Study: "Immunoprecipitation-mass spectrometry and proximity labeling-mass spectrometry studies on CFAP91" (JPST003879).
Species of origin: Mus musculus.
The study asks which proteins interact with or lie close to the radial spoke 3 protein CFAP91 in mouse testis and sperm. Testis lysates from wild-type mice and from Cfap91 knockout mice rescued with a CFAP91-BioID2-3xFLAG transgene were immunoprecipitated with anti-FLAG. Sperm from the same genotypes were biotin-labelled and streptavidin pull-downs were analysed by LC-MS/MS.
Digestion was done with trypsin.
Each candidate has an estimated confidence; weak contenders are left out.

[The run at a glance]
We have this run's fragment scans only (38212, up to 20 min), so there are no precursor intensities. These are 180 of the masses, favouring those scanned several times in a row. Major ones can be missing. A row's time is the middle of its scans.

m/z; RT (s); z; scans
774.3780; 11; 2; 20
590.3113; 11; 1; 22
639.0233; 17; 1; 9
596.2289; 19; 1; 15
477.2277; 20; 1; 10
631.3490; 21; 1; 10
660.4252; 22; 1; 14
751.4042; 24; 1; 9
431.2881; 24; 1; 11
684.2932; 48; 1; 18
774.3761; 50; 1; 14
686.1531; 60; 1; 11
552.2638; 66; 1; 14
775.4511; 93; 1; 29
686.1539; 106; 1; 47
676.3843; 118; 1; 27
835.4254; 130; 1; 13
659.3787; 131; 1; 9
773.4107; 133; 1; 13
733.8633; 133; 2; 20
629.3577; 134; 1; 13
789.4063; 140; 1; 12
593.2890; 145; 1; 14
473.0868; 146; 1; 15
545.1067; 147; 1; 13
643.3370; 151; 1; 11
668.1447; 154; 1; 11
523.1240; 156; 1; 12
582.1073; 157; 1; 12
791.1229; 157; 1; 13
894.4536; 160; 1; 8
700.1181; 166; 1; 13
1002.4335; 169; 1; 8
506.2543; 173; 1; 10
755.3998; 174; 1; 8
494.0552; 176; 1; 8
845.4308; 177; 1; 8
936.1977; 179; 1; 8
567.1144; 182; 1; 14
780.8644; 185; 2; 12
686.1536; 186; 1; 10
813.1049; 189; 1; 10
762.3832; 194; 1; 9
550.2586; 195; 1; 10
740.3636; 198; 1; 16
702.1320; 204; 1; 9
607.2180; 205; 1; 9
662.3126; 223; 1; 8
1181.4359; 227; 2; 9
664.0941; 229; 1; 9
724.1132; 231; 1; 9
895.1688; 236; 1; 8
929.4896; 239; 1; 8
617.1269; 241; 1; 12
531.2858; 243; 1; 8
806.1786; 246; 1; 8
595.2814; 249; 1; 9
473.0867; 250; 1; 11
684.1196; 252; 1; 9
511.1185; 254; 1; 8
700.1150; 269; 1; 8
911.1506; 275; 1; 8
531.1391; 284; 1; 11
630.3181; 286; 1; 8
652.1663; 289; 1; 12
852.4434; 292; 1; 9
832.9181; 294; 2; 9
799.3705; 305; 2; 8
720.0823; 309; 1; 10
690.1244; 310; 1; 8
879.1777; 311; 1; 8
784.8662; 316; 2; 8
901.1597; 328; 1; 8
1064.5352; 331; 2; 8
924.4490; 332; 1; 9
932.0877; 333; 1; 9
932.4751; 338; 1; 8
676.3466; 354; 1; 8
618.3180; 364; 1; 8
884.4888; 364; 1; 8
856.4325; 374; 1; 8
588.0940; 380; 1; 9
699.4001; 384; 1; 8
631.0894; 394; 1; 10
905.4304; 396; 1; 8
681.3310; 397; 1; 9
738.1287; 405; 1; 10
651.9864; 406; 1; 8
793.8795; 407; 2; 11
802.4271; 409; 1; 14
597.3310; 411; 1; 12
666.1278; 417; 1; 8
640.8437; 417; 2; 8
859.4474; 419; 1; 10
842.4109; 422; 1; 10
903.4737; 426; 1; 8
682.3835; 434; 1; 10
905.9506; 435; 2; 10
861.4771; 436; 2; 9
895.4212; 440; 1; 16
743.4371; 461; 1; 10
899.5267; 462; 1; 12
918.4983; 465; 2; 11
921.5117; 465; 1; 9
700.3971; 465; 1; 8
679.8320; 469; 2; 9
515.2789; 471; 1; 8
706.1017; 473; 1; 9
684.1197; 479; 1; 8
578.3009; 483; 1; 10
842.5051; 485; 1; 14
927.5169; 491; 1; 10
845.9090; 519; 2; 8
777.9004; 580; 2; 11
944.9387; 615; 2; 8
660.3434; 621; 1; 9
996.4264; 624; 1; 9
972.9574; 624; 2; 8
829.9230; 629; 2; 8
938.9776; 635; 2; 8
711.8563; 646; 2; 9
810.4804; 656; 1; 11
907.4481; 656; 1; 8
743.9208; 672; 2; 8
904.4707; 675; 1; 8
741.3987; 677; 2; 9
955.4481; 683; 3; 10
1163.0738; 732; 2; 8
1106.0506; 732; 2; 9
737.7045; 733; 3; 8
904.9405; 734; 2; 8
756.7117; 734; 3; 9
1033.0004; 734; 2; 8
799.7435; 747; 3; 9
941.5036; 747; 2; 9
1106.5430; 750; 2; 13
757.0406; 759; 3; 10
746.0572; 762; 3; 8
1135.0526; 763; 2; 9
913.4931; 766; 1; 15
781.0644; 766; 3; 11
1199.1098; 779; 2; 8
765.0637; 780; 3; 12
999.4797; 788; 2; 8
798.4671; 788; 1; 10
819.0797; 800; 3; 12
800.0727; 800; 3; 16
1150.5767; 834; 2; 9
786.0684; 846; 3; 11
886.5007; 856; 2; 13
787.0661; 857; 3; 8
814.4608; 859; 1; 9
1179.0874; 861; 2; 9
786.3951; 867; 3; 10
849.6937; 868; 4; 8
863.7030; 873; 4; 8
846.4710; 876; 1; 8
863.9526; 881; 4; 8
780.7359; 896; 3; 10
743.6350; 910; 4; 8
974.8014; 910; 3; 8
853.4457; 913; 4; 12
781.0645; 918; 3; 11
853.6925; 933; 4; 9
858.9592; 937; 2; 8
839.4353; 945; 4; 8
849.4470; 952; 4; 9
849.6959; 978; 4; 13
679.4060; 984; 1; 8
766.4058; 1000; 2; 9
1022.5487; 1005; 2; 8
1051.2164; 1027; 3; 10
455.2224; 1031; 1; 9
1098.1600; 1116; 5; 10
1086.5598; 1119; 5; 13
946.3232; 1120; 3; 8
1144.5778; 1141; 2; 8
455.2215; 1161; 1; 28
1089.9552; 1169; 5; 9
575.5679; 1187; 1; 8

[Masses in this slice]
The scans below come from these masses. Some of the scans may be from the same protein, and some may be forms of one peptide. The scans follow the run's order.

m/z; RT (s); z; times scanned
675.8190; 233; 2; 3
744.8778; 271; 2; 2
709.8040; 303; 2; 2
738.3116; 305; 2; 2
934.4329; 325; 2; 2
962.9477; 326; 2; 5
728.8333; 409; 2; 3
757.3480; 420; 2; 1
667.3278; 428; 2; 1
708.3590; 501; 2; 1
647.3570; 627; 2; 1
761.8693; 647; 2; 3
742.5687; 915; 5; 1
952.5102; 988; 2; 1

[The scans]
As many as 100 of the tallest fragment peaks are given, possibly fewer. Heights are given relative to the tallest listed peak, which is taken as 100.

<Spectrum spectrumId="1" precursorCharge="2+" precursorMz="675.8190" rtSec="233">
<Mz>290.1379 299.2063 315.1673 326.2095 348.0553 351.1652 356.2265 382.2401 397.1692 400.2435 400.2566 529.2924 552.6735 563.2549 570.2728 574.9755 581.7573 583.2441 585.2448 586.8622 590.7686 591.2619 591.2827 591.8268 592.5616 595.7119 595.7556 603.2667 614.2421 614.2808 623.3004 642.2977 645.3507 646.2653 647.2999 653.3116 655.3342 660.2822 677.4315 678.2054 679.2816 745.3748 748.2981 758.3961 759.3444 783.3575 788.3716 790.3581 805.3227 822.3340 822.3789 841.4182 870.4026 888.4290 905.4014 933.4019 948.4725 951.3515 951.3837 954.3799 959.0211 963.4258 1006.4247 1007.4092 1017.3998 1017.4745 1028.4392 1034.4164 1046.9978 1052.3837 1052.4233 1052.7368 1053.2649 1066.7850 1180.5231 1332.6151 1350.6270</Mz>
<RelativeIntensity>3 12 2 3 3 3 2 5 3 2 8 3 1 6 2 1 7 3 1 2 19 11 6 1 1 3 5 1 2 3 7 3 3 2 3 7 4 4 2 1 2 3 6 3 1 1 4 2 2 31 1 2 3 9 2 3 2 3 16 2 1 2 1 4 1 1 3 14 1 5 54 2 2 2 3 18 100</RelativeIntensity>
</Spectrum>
Peptide matches:
1. [Carbamidomethyl]-LKTEGSDLC[Carbamidomethyl]DR: 80%
From: Dolichyl-diphosphooligosaccharide--protein glycosyltransferase subunit 1 (Rpn1, Q91YQ5), if the peptide is right
Interpreted peaks: 299.2063 -> b2; 382.2401 -> b3-H2O; 400.2566 -> b3; 529.2924 -> b4; 563.2549 -> y4; 581.7573 -> y10-H2O²⁺; 590.7686 -> y10²⁺; 655.3342 -> b6-H2O; 660.2822 -> y5-H2O; 748.2981 -> y6-NH3; 788.3716 -> b7; 805.3227 -> y7-NH3; 822.3340 -> y7; 951.3837 -> y8; 1034.4164 -> y9-H2O; 1052.4233 -> y9; 1180.5231 -> y10; 1350.6270 -> prec

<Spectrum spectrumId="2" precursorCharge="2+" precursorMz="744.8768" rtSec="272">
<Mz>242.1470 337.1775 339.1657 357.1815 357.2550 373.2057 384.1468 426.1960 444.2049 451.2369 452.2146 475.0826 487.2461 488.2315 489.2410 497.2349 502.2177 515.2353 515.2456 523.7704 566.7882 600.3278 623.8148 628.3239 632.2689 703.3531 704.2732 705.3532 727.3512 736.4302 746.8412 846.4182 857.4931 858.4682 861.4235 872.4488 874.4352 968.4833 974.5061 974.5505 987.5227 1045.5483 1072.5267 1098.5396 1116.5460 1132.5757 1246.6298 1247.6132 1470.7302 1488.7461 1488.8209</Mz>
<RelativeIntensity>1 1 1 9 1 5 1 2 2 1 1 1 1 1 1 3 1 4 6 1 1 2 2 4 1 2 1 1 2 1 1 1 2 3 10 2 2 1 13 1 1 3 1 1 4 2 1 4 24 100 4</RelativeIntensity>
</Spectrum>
Peptide matches:
1. ELNSAIGTSKDPEK: 99%
From: L-lactate dehydrogenase (Ldhal6b, Q8BVP2)
Interpreted peaks: 242.1470 -> int(AIG); 339.1657 -> b3-H2O; 373.2057 -> y3; 426.1960 -> b4-H2O; 444.2049 -> b4; 487.2461 -> a5; 488.2315 -> y4; 497.2349 -> b5-H2O; 515.2456 -> b5; 566.7882 -> y11²⁺; 600.3278 -> a6; 623.8148 -> y12²⁺; 628.3239 -> b6; 703.3531 -> y6; 861.4235 -> y8; 974.5061 -> y9; 1045.5483 -> y10; 1098.5396 -> b11-H2O; 1116.5460 -> b11; 1132.5757 -> y11; 1246.6298 -> y12; 1488.7461 -> prec

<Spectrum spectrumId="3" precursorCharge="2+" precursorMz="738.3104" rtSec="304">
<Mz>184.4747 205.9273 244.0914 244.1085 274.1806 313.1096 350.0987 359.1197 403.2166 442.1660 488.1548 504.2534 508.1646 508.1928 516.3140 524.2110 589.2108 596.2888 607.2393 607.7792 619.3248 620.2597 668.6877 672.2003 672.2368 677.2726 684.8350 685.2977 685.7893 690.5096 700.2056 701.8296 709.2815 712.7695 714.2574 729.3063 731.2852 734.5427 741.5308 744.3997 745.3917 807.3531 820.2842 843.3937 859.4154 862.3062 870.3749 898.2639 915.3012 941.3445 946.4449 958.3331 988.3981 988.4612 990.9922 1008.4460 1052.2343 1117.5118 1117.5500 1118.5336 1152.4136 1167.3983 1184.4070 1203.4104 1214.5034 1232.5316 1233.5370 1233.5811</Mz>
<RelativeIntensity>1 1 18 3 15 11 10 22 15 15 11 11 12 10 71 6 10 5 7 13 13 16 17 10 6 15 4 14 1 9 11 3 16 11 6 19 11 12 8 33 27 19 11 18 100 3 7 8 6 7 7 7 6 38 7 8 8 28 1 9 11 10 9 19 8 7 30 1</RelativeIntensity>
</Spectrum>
Peptide matches:
1. [Carbamidomethyl]-GEDEEDNNLEVR: 70%
From: Dolichyl-diphosphooligosaccharide--protein glycosyltransferase subunit 1 (Rpn1, Q91YQ5), if the peptide is right
Interpreted peaks: 244.0914 -> b2; 274.1806 -> y2; 359.1197 -> b3; 488.1548 -> b4; 516.3140 -> y4; 607.7792 -> y10-H2O²⁺; 729.3063 -> prec-H2O²⁺; 744.3997 -> y6; 859.4154 -> y7; 988.4612 -> y8; 1117.5118 -> y9; 1184.4070 -> b10-H2O; 1214.5034 -> y10-H2O; 1232.5316 -> y10

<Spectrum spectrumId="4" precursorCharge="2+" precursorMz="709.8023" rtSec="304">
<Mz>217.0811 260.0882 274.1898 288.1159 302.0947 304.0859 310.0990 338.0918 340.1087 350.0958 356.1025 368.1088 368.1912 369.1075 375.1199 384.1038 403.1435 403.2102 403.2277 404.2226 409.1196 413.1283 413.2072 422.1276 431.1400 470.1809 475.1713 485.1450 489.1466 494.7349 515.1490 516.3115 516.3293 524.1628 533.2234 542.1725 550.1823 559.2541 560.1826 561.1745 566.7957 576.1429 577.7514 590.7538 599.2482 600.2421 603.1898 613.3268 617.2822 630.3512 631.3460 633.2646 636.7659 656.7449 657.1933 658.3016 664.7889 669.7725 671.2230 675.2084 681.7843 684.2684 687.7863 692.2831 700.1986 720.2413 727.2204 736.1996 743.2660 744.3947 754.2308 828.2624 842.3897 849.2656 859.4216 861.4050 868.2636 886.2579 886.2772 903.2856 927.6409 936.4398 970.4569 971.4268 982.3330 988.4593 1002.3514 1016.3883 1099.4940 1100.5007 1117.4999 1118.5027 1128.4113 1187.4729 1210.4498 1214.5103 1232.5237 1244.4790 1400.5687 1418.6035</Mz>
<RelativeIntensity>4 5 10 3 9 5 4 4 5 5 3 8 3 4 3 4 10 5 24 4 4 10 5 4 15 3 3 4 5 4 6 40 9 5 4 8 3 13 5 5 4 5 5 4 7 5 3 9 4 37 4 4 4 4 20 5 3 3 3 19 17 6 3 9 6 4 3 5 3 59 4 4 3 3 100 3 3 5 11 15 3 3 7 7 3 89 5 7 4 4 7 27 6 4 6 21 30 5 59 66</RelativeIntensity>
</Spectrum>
Peptide matches:
1. GEDEEDNNLEVR: 99%
From: Dolichyl-diphosphooligosaccharide--protein glycosyltransferase subunit 1 (Rpn1, Q91YQ5)
Interpreted peaks: 274.1898 -> y2; 302.0947 -> b3; 403.1435 -> a4; 403.2277 -> y3; 413.1283 -> b4-H2O; 431.1400 -> b4; 489.1466 -> int(DEED); 494.7349 -> y8²⁺; 516.3115 -> y4; 542.1725 -> b5-H2O; 559.2541 -> y9²⁺; 560.1826 -> b5; 613.3268 -> y5-NH3; 630.3512 -> y5; 657.1933 -> b6-H2O; 675.2084 -> b6; 744.3947 -> y6; 842.3897 -> y7-NH3; 859.4216 -> y7; 886.2772 -> b8-NH3; 903.2856 -> b8; 970.4569 -> y8-H2O; 971.4268 -> y8-NH3; 988.4593 -> y8; 1016.3883 -> b9; 1099.4940 -> y9-H2O; 1100.5007 -> y9-NH3; 1117.4999 -> y9; 1128.4113 -> b10-NH3; 1214.5103 -> y10-H2O; 1232.5237 -> y10; 1244.4790 -> b11

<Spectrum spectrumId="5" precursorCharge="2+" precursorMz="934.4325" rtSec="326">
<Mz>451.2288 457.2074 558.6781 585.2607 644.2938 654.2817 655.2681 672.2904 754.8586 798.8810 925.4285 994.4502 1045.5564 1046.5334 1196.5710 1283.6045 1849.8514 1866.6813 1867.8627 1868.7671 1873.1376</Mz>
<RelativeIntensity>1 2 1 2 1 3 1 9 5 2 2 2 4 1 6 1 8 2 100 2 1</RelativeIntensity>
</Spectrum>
Peptide matches:
1. GSQSPQSPPGAQGNWNQK: 90%
From: Sperm mitochondrial-associated cysteine-rich protein (Smcp, P15265)
Interpreted peaks: 451.2288 -> int(PPGAQ); 457.2074 -> b5; 585.2607 -> b6; 644.2938 -> a7; 654.2817 -> b7-H2O; 655.2681 -> b7-NH3; 672.2904 -> b7; 754.8586 -> y14²⁺; 925.4285 -> prec-H2O²⁺; 994.4502 -> b11; 1196.5710 -> y11; 1283.6045 -> y12; 1867.8627 -> prec

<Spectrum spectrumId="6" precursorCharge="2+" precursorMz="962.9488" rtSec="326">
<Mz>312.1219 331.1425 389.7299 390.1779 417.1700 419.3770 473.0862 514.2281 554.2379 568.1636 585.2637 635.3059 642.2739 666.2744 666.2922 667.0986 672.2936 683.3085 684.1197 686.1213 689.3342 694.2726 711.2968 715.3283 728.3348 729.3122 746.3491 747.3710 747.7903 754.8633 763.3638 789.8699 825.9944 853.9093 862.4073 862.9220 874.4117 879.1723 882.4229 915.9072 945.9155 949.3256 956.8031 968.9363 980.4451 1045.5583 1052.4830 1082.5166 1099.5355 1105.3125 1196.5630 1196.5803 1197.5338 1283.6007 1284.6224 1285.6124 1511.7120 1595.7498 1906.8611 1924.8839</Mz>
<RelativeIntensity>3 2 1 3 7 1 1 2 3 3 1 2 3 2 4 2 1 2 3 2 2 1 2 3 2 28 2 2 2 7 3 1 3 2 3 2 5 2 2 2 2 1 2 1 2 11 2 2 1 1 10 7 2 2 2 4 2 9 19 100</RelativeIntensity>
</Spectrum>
Relative to scan 5, this peptide measures about 57.03 Da heavier. The peaks in common include that scan's y11, y12 and y14²⁺. Moved by the same mass: scan 5's b5 to 514.2281, b7 to 729.3122.
Peptide matches:
1. [Carbamidomethyl]-GSQSPQSPPGAQGNWNQK: 75%
From: Sperm mitochondrial-associated cysteine-rich protein (Smcp, P15265), if the peptide is right
Interpreted peaks: 417.1700 -> b4; 514.2281 -> b5; 642.2739 -> b6; 689.3342 -> y5; 711.2968 -> b7-H2O; 729.3122 -> b7; 746.3491 -> y6; 754.8633 -> y14²⁺; 789.8699 -> y15-NH3²⁺; 853.9093 -> y16-NH3²⁺; 862.4073 -> y16²⁺; 874.4117 -> y7; 980.4451 -> b10; 1082.5166 -> y10-NH3; 1099.5355 -> y10; 1196.5803 -> y11; 1283.6007 -> y12; 1595.7498 -> y15; 1924.8839 -> prec

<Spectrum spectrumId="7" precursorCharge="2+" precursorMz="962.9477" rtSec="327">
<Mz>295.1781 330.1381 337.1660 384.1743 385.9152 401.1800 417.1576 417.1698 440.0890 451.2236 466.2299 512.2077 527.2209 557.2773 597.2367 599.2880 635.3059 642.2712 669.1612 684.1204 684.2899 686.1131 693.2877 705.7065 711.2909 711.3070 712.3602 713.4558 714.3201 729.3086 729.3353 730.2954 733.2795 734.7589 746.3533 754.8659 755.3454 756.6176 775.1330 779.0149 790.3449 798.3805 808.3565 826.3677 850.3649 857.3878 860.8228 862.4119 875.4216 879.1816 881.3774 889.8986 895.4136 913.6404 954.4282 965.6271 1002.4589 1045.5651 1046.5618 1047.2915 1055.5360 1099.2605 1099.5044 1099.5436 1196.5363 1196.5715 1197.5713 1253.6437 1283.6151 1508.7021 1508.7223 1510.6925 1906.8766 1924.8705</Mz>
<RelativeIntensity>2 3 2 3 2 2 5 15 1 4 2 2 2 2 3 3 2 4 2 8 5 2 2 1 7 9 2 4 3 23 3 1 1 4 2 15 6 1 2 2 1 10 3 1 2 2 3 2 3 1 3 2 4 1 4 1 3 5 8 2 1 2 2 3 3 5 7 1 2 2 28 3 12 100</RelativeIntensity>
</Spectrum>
Peptide matches:
1. [Carbamidomethyl]-GSQSPQSPPGAQGNWNQK: 40%
From: Sperm mitochondrial-associated cysteine-rich protein (Smcp, P15265), if the peptide is right
Interpreted peaks: 330.1381 -> b3; 417.1698 -> b4; 711.3070 -> b7-H2O; 729.3086 -> b7; 729.3353 -> y6-NH3; 746.3533 -> y6; 754.8659 -> y14²⁺; 798.3805 -> y15²⁺; 808.3565 -> b8-H2O; 826.3677 -> b8; 857.3878 -> y7-NH3; 862.4119 -> y16²⁺; 954.4282 -> prec-NH3²⁺; 1002.4589 -> y9; 1099.5436 -> y10; 1196.5715 -> y11; 1197.5713 -> y11 iso1; 1283.6151 -> y12; 1508.7223 -> y14

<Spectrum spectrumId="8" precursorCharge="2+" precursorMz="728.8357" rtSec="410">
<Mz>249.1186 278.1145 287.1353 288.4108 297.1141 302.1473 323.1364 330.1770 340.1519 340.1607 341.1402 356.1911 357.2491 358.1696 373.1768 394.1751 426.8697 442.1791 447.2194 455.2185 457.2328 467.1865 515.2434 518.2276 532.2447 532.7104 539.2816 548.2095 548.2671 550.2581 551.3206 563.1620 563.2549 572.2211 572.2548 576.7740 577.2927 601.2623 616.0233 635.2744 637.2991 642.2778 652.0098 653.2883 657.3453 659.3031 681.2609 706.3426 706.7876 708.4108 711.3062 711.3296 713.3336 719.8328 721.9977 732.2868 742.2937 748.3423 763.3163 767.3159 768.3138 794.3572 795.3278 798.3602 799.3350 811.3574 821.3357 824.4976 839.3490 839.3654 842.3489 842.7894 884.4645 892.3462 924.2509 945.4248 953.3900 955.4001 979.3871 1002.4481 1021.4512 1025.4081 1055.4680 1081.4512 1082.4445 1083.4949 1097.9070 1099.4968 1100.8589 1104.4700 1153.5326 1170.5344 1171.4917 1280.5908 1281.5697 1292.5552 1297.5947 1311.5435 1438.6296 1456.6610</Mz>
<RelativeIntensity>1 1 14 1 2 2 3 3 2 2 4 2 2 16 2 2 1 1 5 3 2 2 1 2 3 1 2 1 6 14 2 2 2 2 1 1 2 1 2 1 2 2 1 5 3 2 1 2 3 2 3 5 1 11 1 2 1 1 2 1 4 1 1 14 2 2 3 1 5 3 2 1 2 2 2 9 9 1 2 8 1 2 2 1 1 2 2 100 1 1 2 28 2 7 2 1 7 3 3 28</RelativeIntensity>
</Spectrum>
Peptide matches:
1. TGQAPGFSYTDANK: 99%
From: Cytochrome c, testis-specific (Cyct, P00015)
Interpreted peaks: 287.1353 -> b3; 302.1473 -> int(PGF); 330.1770 -> a4; 340.1607 -> b4-H2O; 341.1402 -> b4-NH3; 358.1696 -> b4; 447.2194 -> y4; 455.2185 -> b5; 548.2671 -> y5; 550.2581 -> y10²⁺; 576.7740 -> y11-H2O²⁺; 642.2778 -> b7-NH3; 653.2883 -> int(PGFSYT); 659.3031 -> b7; 711.3296 -> y6; 719.8328 -> prec-H2O²⁺; 798.3602 -> y7; 945.4248 -> y8; 1002.4481 -> y9; 1099.4968 -> y10; 1153.5326 -> y11-NH3; 1170.5344 -> y11; 1280.5908 -> y12-H2O; 1281.5697 -> y12-NH3; 1292.5552 -> b13-H2O; 1456.6610 -> prec

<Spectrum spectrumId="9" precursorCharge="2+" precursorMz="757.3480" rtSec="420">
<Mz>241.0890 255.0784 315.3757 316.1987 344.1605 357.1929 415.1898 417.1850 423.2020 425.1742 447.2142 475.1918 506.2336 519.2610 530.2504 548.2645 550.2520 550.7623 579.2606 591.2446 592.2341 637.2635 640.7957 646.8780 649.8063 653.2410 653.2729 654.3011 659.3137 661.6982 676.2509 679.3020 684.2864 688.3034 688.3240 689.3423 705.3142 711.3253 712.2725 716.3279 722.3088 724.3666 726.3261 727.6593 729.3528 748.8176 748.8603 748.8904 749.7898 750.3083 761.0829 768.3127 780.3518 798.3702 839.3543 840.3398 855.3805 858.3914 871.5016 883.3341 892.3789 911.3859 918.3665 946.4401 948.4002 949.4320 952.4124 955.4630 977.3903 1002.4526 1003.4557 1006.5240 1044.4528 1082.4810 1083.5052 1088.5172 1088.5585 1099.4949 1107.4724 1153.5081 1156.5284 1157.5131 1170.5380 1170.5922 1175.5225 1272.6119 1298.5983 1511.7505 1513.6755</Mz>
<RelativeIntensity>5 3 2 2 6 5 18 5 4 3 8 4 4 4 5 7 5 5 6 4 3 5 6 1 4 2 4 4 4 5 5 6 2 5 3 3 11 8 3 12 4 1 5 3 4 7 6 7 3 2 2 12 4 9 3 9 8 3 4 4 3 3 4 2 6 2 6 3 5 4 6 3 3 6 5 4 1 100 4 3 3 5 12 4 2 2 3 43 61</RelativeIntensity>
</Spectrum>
Compared with scan 8, the neutral mass is about 57.02 Da heavier. The peaks in common include scan 8's y4, y5, y6, y7, y9, y10, y10²⁺ and y11. Shifted by that mass: that scan's b3 to 344.1605, b4 to 415.1898, b7 to 716.3279.
Peptide matches:
1. [Carbamidomethyl]-TGQAPGFSYTDANK: 70%
From: Cytochrome c, testis-specific (Cyct, P00015), if the peptide is right
Interpreted peaks: 344.1605 -> b3; 415.1898 -> b4; 447.2142 -> y4; 530.2504 -> y5-H2O; 548.2645 -> y5; 550.2520 -> y10²⁺; 640.7957 -> y12-H2O²⁺; 649.8063 -> y12²⁺; 711.3253 -> y6; 716.3279 -> b7; 748.8176 -> prec-NH3²⁺; 780.3518 -> y7-H2O; 798.3702 -> y7; 948.4002 -> b9-H2O; 1002.4526 -> y9; 1082.4810 -> y10-NH3; 1099.4949 -> y10; 1153.5081 -> y11-NH3; 1170.5380 -> y11; 1298.5983 -> y12; 1513.6755 -> prec

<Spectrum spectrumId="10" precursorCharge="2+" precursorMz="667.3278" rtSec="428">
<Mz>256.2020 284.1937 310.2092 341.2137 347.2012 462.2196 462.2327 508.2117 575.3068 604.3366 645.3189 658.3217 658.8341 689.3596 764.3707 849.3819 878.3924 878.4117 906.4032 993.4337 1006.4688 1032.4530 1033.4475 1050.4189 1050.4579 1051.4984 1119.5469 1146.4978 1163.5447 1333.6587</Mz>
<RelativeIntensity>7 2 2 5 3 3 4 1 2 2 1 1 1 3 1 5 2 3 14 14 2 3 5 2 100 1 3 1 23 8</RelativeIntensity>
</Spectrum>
Peptide matches:
1. [Carbamidomethyl]-IIGSGC[Carbamidomethyl]NLDTAR: 85%
From: L-lactate dehydrogenase (Ldhal6b, Q8BVP2)
Interpreted peaks: 256.2020 -> a2; 284.1937 -> b2; 341.2137 -> b3; 347.2012 -> y3; 462.2327 -> y4; 575.3068 -> y5; 658.3217 -> prec-H2O²⁺; 689.3596 -> y6; 849.3819 -> y7; 906.4032 -> y8; 993.4337 -> y9; 1032.4530 -> y10-H2O; 1033.4475 -> y10-NH3; 1050.4579 -> y10; 1146.4978 -> y11-NH3; 1163.5447 -> y11

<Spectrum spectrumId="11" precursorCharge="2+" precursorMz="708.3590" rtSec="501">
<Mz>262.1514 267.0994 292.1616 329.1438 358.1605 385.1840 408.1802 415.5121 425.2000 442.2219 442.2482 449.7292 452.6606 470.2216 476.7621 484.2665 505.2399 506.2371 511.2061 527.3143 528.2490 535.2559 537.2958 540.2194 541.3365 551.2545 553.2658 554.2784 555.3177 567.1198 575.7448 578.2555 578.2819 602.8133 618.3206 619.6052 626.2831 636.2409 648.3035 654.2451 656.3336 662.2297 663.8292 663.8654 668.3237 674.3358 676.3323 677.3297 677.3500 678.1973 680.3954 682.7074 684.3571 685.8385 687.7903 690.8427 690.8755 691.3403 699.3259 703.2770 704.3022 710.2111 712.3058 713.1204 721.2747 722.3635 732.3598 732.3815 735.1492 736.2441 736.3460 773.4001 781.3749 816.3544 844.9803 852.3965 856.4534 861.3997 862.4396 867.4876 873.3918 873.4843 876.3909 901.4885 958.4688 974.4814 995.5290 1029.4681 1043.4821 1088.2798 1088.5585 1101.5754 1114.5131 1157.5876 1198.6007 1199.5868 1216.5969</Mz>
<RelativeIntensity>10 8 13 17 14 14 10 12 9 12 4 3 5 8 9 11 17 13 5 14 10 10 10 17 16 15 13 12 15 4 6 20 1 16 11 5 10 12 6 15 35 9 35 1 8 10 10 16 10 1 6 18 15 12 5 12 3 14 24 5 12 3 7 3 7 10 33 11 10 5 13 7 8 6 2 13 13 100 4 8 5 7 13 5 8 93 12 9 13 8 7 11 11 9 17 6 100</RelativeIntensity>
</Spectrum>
Peptide matches:
1. AQELIENINESR: 99%
From: Synaptonemal complex central element protein 2 (Syce2, Q505B8)
Interpreted peaks: 262.1514 -> y2; 329.1438 -> b3; 425.2000 -> b4-NH3; 442.2219 -> b4; 505.2399 -> y4; 527.3143 -> a5; 537.2958 -> b5-H2O; 555.3177 -> b5; 618.3206 -> y5; 663.8292 -> y11-H2O²⁺; 684.3571 -> b6; 732.3598 -> y6; 781.3749 -> b7-NH3; 861.3997 -> y7; 974.4814 -> y8; 1198.6007 -> y10-H2O; 1199.5868 -> y10-NH3; 1216.5969 -> y10

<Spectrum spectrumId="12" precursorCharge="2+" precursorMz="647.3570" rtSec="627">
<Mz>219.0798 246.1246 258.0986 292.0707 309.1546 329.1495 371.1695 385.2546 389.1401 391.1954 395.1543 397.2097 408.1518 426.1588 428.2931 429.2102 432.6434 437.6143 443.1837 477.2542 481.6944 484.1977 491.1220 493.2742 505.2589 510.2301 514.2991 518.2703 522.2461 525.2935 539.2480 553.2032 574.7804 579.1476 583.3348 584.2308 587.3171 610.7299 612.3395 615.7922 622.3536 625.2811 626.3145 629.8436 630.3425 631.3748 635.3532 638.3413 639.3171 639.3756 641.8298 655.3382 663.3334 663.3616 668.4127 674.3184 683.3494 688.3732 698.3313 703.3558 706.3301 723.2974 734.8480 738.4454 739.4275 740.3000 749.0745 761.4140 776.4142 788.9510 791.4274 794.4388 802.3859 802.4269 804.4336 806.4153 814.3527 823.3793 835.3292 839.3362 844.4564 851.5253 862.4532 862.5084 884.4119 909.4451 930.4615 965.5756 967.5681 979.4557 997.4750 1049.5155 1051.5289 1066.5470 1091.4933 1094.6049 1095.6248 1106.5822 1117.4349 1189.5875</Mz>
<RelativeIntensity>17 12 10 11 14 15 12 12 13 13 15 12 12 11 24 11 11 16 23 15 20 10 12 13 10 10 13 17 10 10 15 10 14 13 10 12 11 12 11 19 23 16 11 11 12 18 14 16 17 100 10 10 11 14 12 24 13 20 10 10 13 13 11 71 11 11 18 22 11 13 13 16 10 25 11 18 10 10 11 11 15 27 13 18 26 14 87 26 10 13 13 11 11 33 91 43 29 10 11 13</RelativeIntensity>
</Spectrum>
Peptide matches:
1. AQENIVPNPLAK: 99%
From: Protein OSCP1 (Oscp1, Q8BHW2)
Interpreted peaks: 309.1546 -> int(PNP); 329.1495 -> b3; 426.1588 -> b4-NH3; 428.2931 -> y4; 443.1837 -> b4; 493.2742 -> int(PNPLA); 525.2935 -> y5-NH3; 539.2480 -> b5-NH3; 622.3536 -> y6-NH3; 638.3413 -> prec-H2O²⁺; 639.3756 -> y6; 655.3382 -> b6; 738.4454 -> y7; 851.5253 -> y8; 965.5756 -> y9; 1094.6049 -> y10

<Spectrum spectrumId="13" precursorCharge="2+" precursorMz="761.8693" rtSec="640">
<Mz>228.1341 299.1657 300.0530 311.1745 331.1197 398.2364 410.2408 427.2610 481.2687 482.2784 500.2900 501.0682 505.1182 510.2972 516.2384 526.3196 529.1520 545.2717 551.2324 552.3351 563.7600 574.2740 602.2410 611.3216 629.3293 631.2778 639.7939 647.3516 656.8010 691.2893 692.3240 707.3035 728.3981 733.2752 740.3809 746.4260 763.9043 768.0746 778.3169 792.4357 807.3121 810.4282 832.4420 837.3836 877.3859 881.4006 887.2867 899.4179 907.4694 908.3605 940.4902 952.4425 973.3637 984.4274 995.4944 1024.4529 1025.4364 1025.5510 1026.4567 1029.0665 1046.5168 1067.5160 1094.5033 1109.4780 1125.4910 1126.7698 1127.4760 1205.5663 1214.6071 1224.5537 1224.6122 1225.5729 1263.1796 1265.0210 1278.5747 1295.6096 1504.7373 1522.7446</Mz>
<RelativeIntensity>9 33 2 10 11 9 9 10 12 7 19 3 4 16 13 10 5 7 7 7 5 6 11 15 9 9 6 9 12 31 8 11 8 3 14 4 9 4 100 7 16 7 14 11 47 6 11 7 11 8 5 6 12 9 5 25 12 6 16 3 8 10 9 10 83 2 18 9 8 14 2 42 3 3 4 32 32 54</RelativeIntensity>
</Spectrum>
Peptide matches:
1. [Carbamidomethyl]-GLAVTFVSDENDAK: 60%
From: ATP-dependent RNA helicase DDX39A (Ddx39a, Q8VDW0), if the peptide is right
Interpreted peaks: 228.1341 -> b2; 299.1657 -> b3; 398.2364 -> b4; 481.2687 -> b5-H2O; 639.7939 -> y12-NH3²⁺; 691.2893 -> y6; 778.3169 -> y7; 832.4420 -> b8; 877.3859 -> y8; 1024.4529 -> y9; 1125.4910 -> y10; 1224.5537 -> y11; 1278.5747 -> y12-NH3; 1295.6096 -> y12

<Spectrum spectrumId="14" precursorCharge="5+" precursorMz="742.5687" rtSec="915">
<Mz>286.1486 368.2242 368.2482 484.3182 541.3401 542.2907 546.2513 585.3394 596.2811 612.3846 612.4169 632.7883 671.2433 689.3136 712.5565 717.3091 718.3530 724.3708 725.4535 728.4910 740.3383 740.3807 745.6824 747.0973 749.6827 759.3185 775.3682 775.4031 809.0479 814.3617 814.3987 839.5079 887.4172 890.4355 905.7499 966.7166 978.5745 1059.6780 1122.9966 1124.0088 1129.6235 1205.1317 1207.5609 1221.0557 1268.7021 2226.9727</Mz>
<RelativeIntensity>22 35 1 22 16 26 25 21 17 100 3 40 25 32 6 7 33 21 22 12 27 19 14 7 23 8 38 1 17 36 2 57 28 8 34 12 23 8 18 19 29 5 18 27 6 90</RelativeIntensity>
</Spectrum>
Peptide matches:
1. LGIHSESC[Carbamidomethyl]HGWVLGEHGDSSVPVWSGVNIAGVPLR: 90%
From: L-lactate dehydrogenase (Ldhal6b, Q8BVP2)
Interpreted peaks: 368.2242 -> y3-NH3; 484.3182 -> y4; 541.3401 -> y5; 612.3846 -> y6; 632.7883 -> b11²⁺; 724.3708 -> b7; 725.4535 -> y7; 814.3617 -> b23³⁺; 839.5079 -> y8; 978.5745 -> y10-NH3; 1122.9966 -> b21²⁺; 1221.0557 -> b23²⁺; 1268.7021 -> y12; 2226.9727 -> b21-H2O

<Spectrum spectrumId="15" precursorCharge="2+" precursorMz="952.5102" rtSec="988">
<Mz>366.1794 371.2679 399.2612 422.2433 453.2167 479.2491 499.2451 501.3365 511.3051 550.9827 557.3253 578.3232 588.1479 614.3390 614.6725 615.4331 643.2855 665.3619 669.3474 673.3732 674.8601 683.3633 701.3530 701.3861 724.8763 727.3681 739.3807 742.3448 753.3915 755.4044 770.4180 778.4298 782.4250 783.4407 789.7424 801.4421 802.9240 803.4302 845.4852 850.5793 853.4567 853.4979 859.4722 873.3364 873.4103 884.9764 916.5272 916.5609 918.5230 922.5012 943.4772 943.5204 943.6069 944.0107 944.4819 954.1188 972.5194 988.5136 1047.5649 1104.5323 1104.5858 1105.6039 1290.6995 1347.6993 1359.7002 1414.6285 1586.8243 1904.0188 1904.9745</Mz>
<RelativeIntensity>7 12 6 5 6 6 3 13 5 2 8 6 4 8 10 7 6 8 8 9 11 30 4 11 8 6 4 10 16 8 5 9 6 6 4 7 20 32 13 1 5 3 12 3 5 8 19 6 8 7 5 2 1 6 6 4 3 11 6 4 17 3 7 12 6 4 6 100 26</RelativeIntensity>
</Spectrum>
Peptide matches:
1. VSIVGTGSVGMAC[Carbamidomethyl]AIGIIAK: 99%
From: L-lactate dehydrogenase (Ldhal6b, Q8BVP2)
Interpreted peaks: 399.2612 -> b4; 501.3365 -> y5; 557.3253 -> b6; 614.3390 -> b7; 665.3619 -> y14-H2O²⁺; 683.3633 -> b8-H2O; 701.3861 -> b8; 724.8763 -> y15²⁺; 753.3915 -> y16²⁺; 802.9240 -> y17²⁺; 803.4302 -> y17²⁺ iso1; 845.4852 -> y8; 859.4722 -> y18²⁺; 916.5272 -> y9; 943.5204 -> prec-H2O²⁺; 944.0107 -> prec-NH3²⁺; 988.5136 -> b11; 1047.5649 -> y10; 1104.5858 -> y11; 1290.6995 -> y13; 1347.6993 -> y14; 1586.8243 -> y17-H2O; 1904.0188 -> prec

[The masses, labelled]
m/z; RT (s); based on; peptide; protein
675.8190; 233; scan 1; [Carbamidomethyl]-LKTEGSDLC[Carbamidomethyl]DR (uncertain); Rpn1, if the peptide is right
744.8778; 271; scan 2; ELNSAIGTSKDPEK; Ldhal6b
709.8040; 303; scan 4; GEDEEDNNLEVR; Rpn1
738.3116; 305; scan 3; [Carbamidomethyl]-GEDEEDNNLEVR (uncertain); Rpn1, if the peptide is right
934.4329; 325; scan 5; GSQSPQSPPGAQGNWNQK; Smcp
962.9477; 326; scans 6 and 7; [Carbamidomethyl]-GSQSPQSPPGAQGNWNQK (uncertain); Smcp, if the peptide is right
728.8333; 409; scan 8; TGQAPGFSYTDANK; Cyct
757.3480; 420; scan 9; [Carbamidomethyl]-TGQAPGFSYTDANK (uncertain); Cyct, if the peptide is right
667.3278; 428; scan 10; [Carbamidomethyl]-IIGSGC[Carbamidomethyl]NLDTAR; Ldhal6b
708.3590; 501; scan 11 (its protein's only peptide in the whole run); AQELIENINESR; Syce2 (rests on one peptide)
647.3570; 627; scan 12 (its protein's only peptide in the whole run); AQENIVPNPLAK; Oscp1 (rests on one peptide)
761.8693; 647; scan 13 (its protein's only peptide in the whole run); [Carbamidomethyl]-GLAVTFVSDENDAK (uncertain); Ddx39a, if the peptide is right (rests on one peptide)
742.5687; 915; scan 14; LGIHSESC[Carbamidomethyl]HGWVLGEHGDSSVPVWSGVNIAGVPLR; Ldhal6b
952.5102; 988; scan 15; VSIVGTGSVGMAC[Carbamidomethyl]AIGIIAK; Ldhal6b

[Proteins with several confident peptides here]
- Scans 2, 10, 14 and 15: 4 peptides of L-lactate dehydrogenase (Ldhal6b, Q8BVP2). These scans cover residues 73-92, 208-219 and 228-276 of its 382 residues.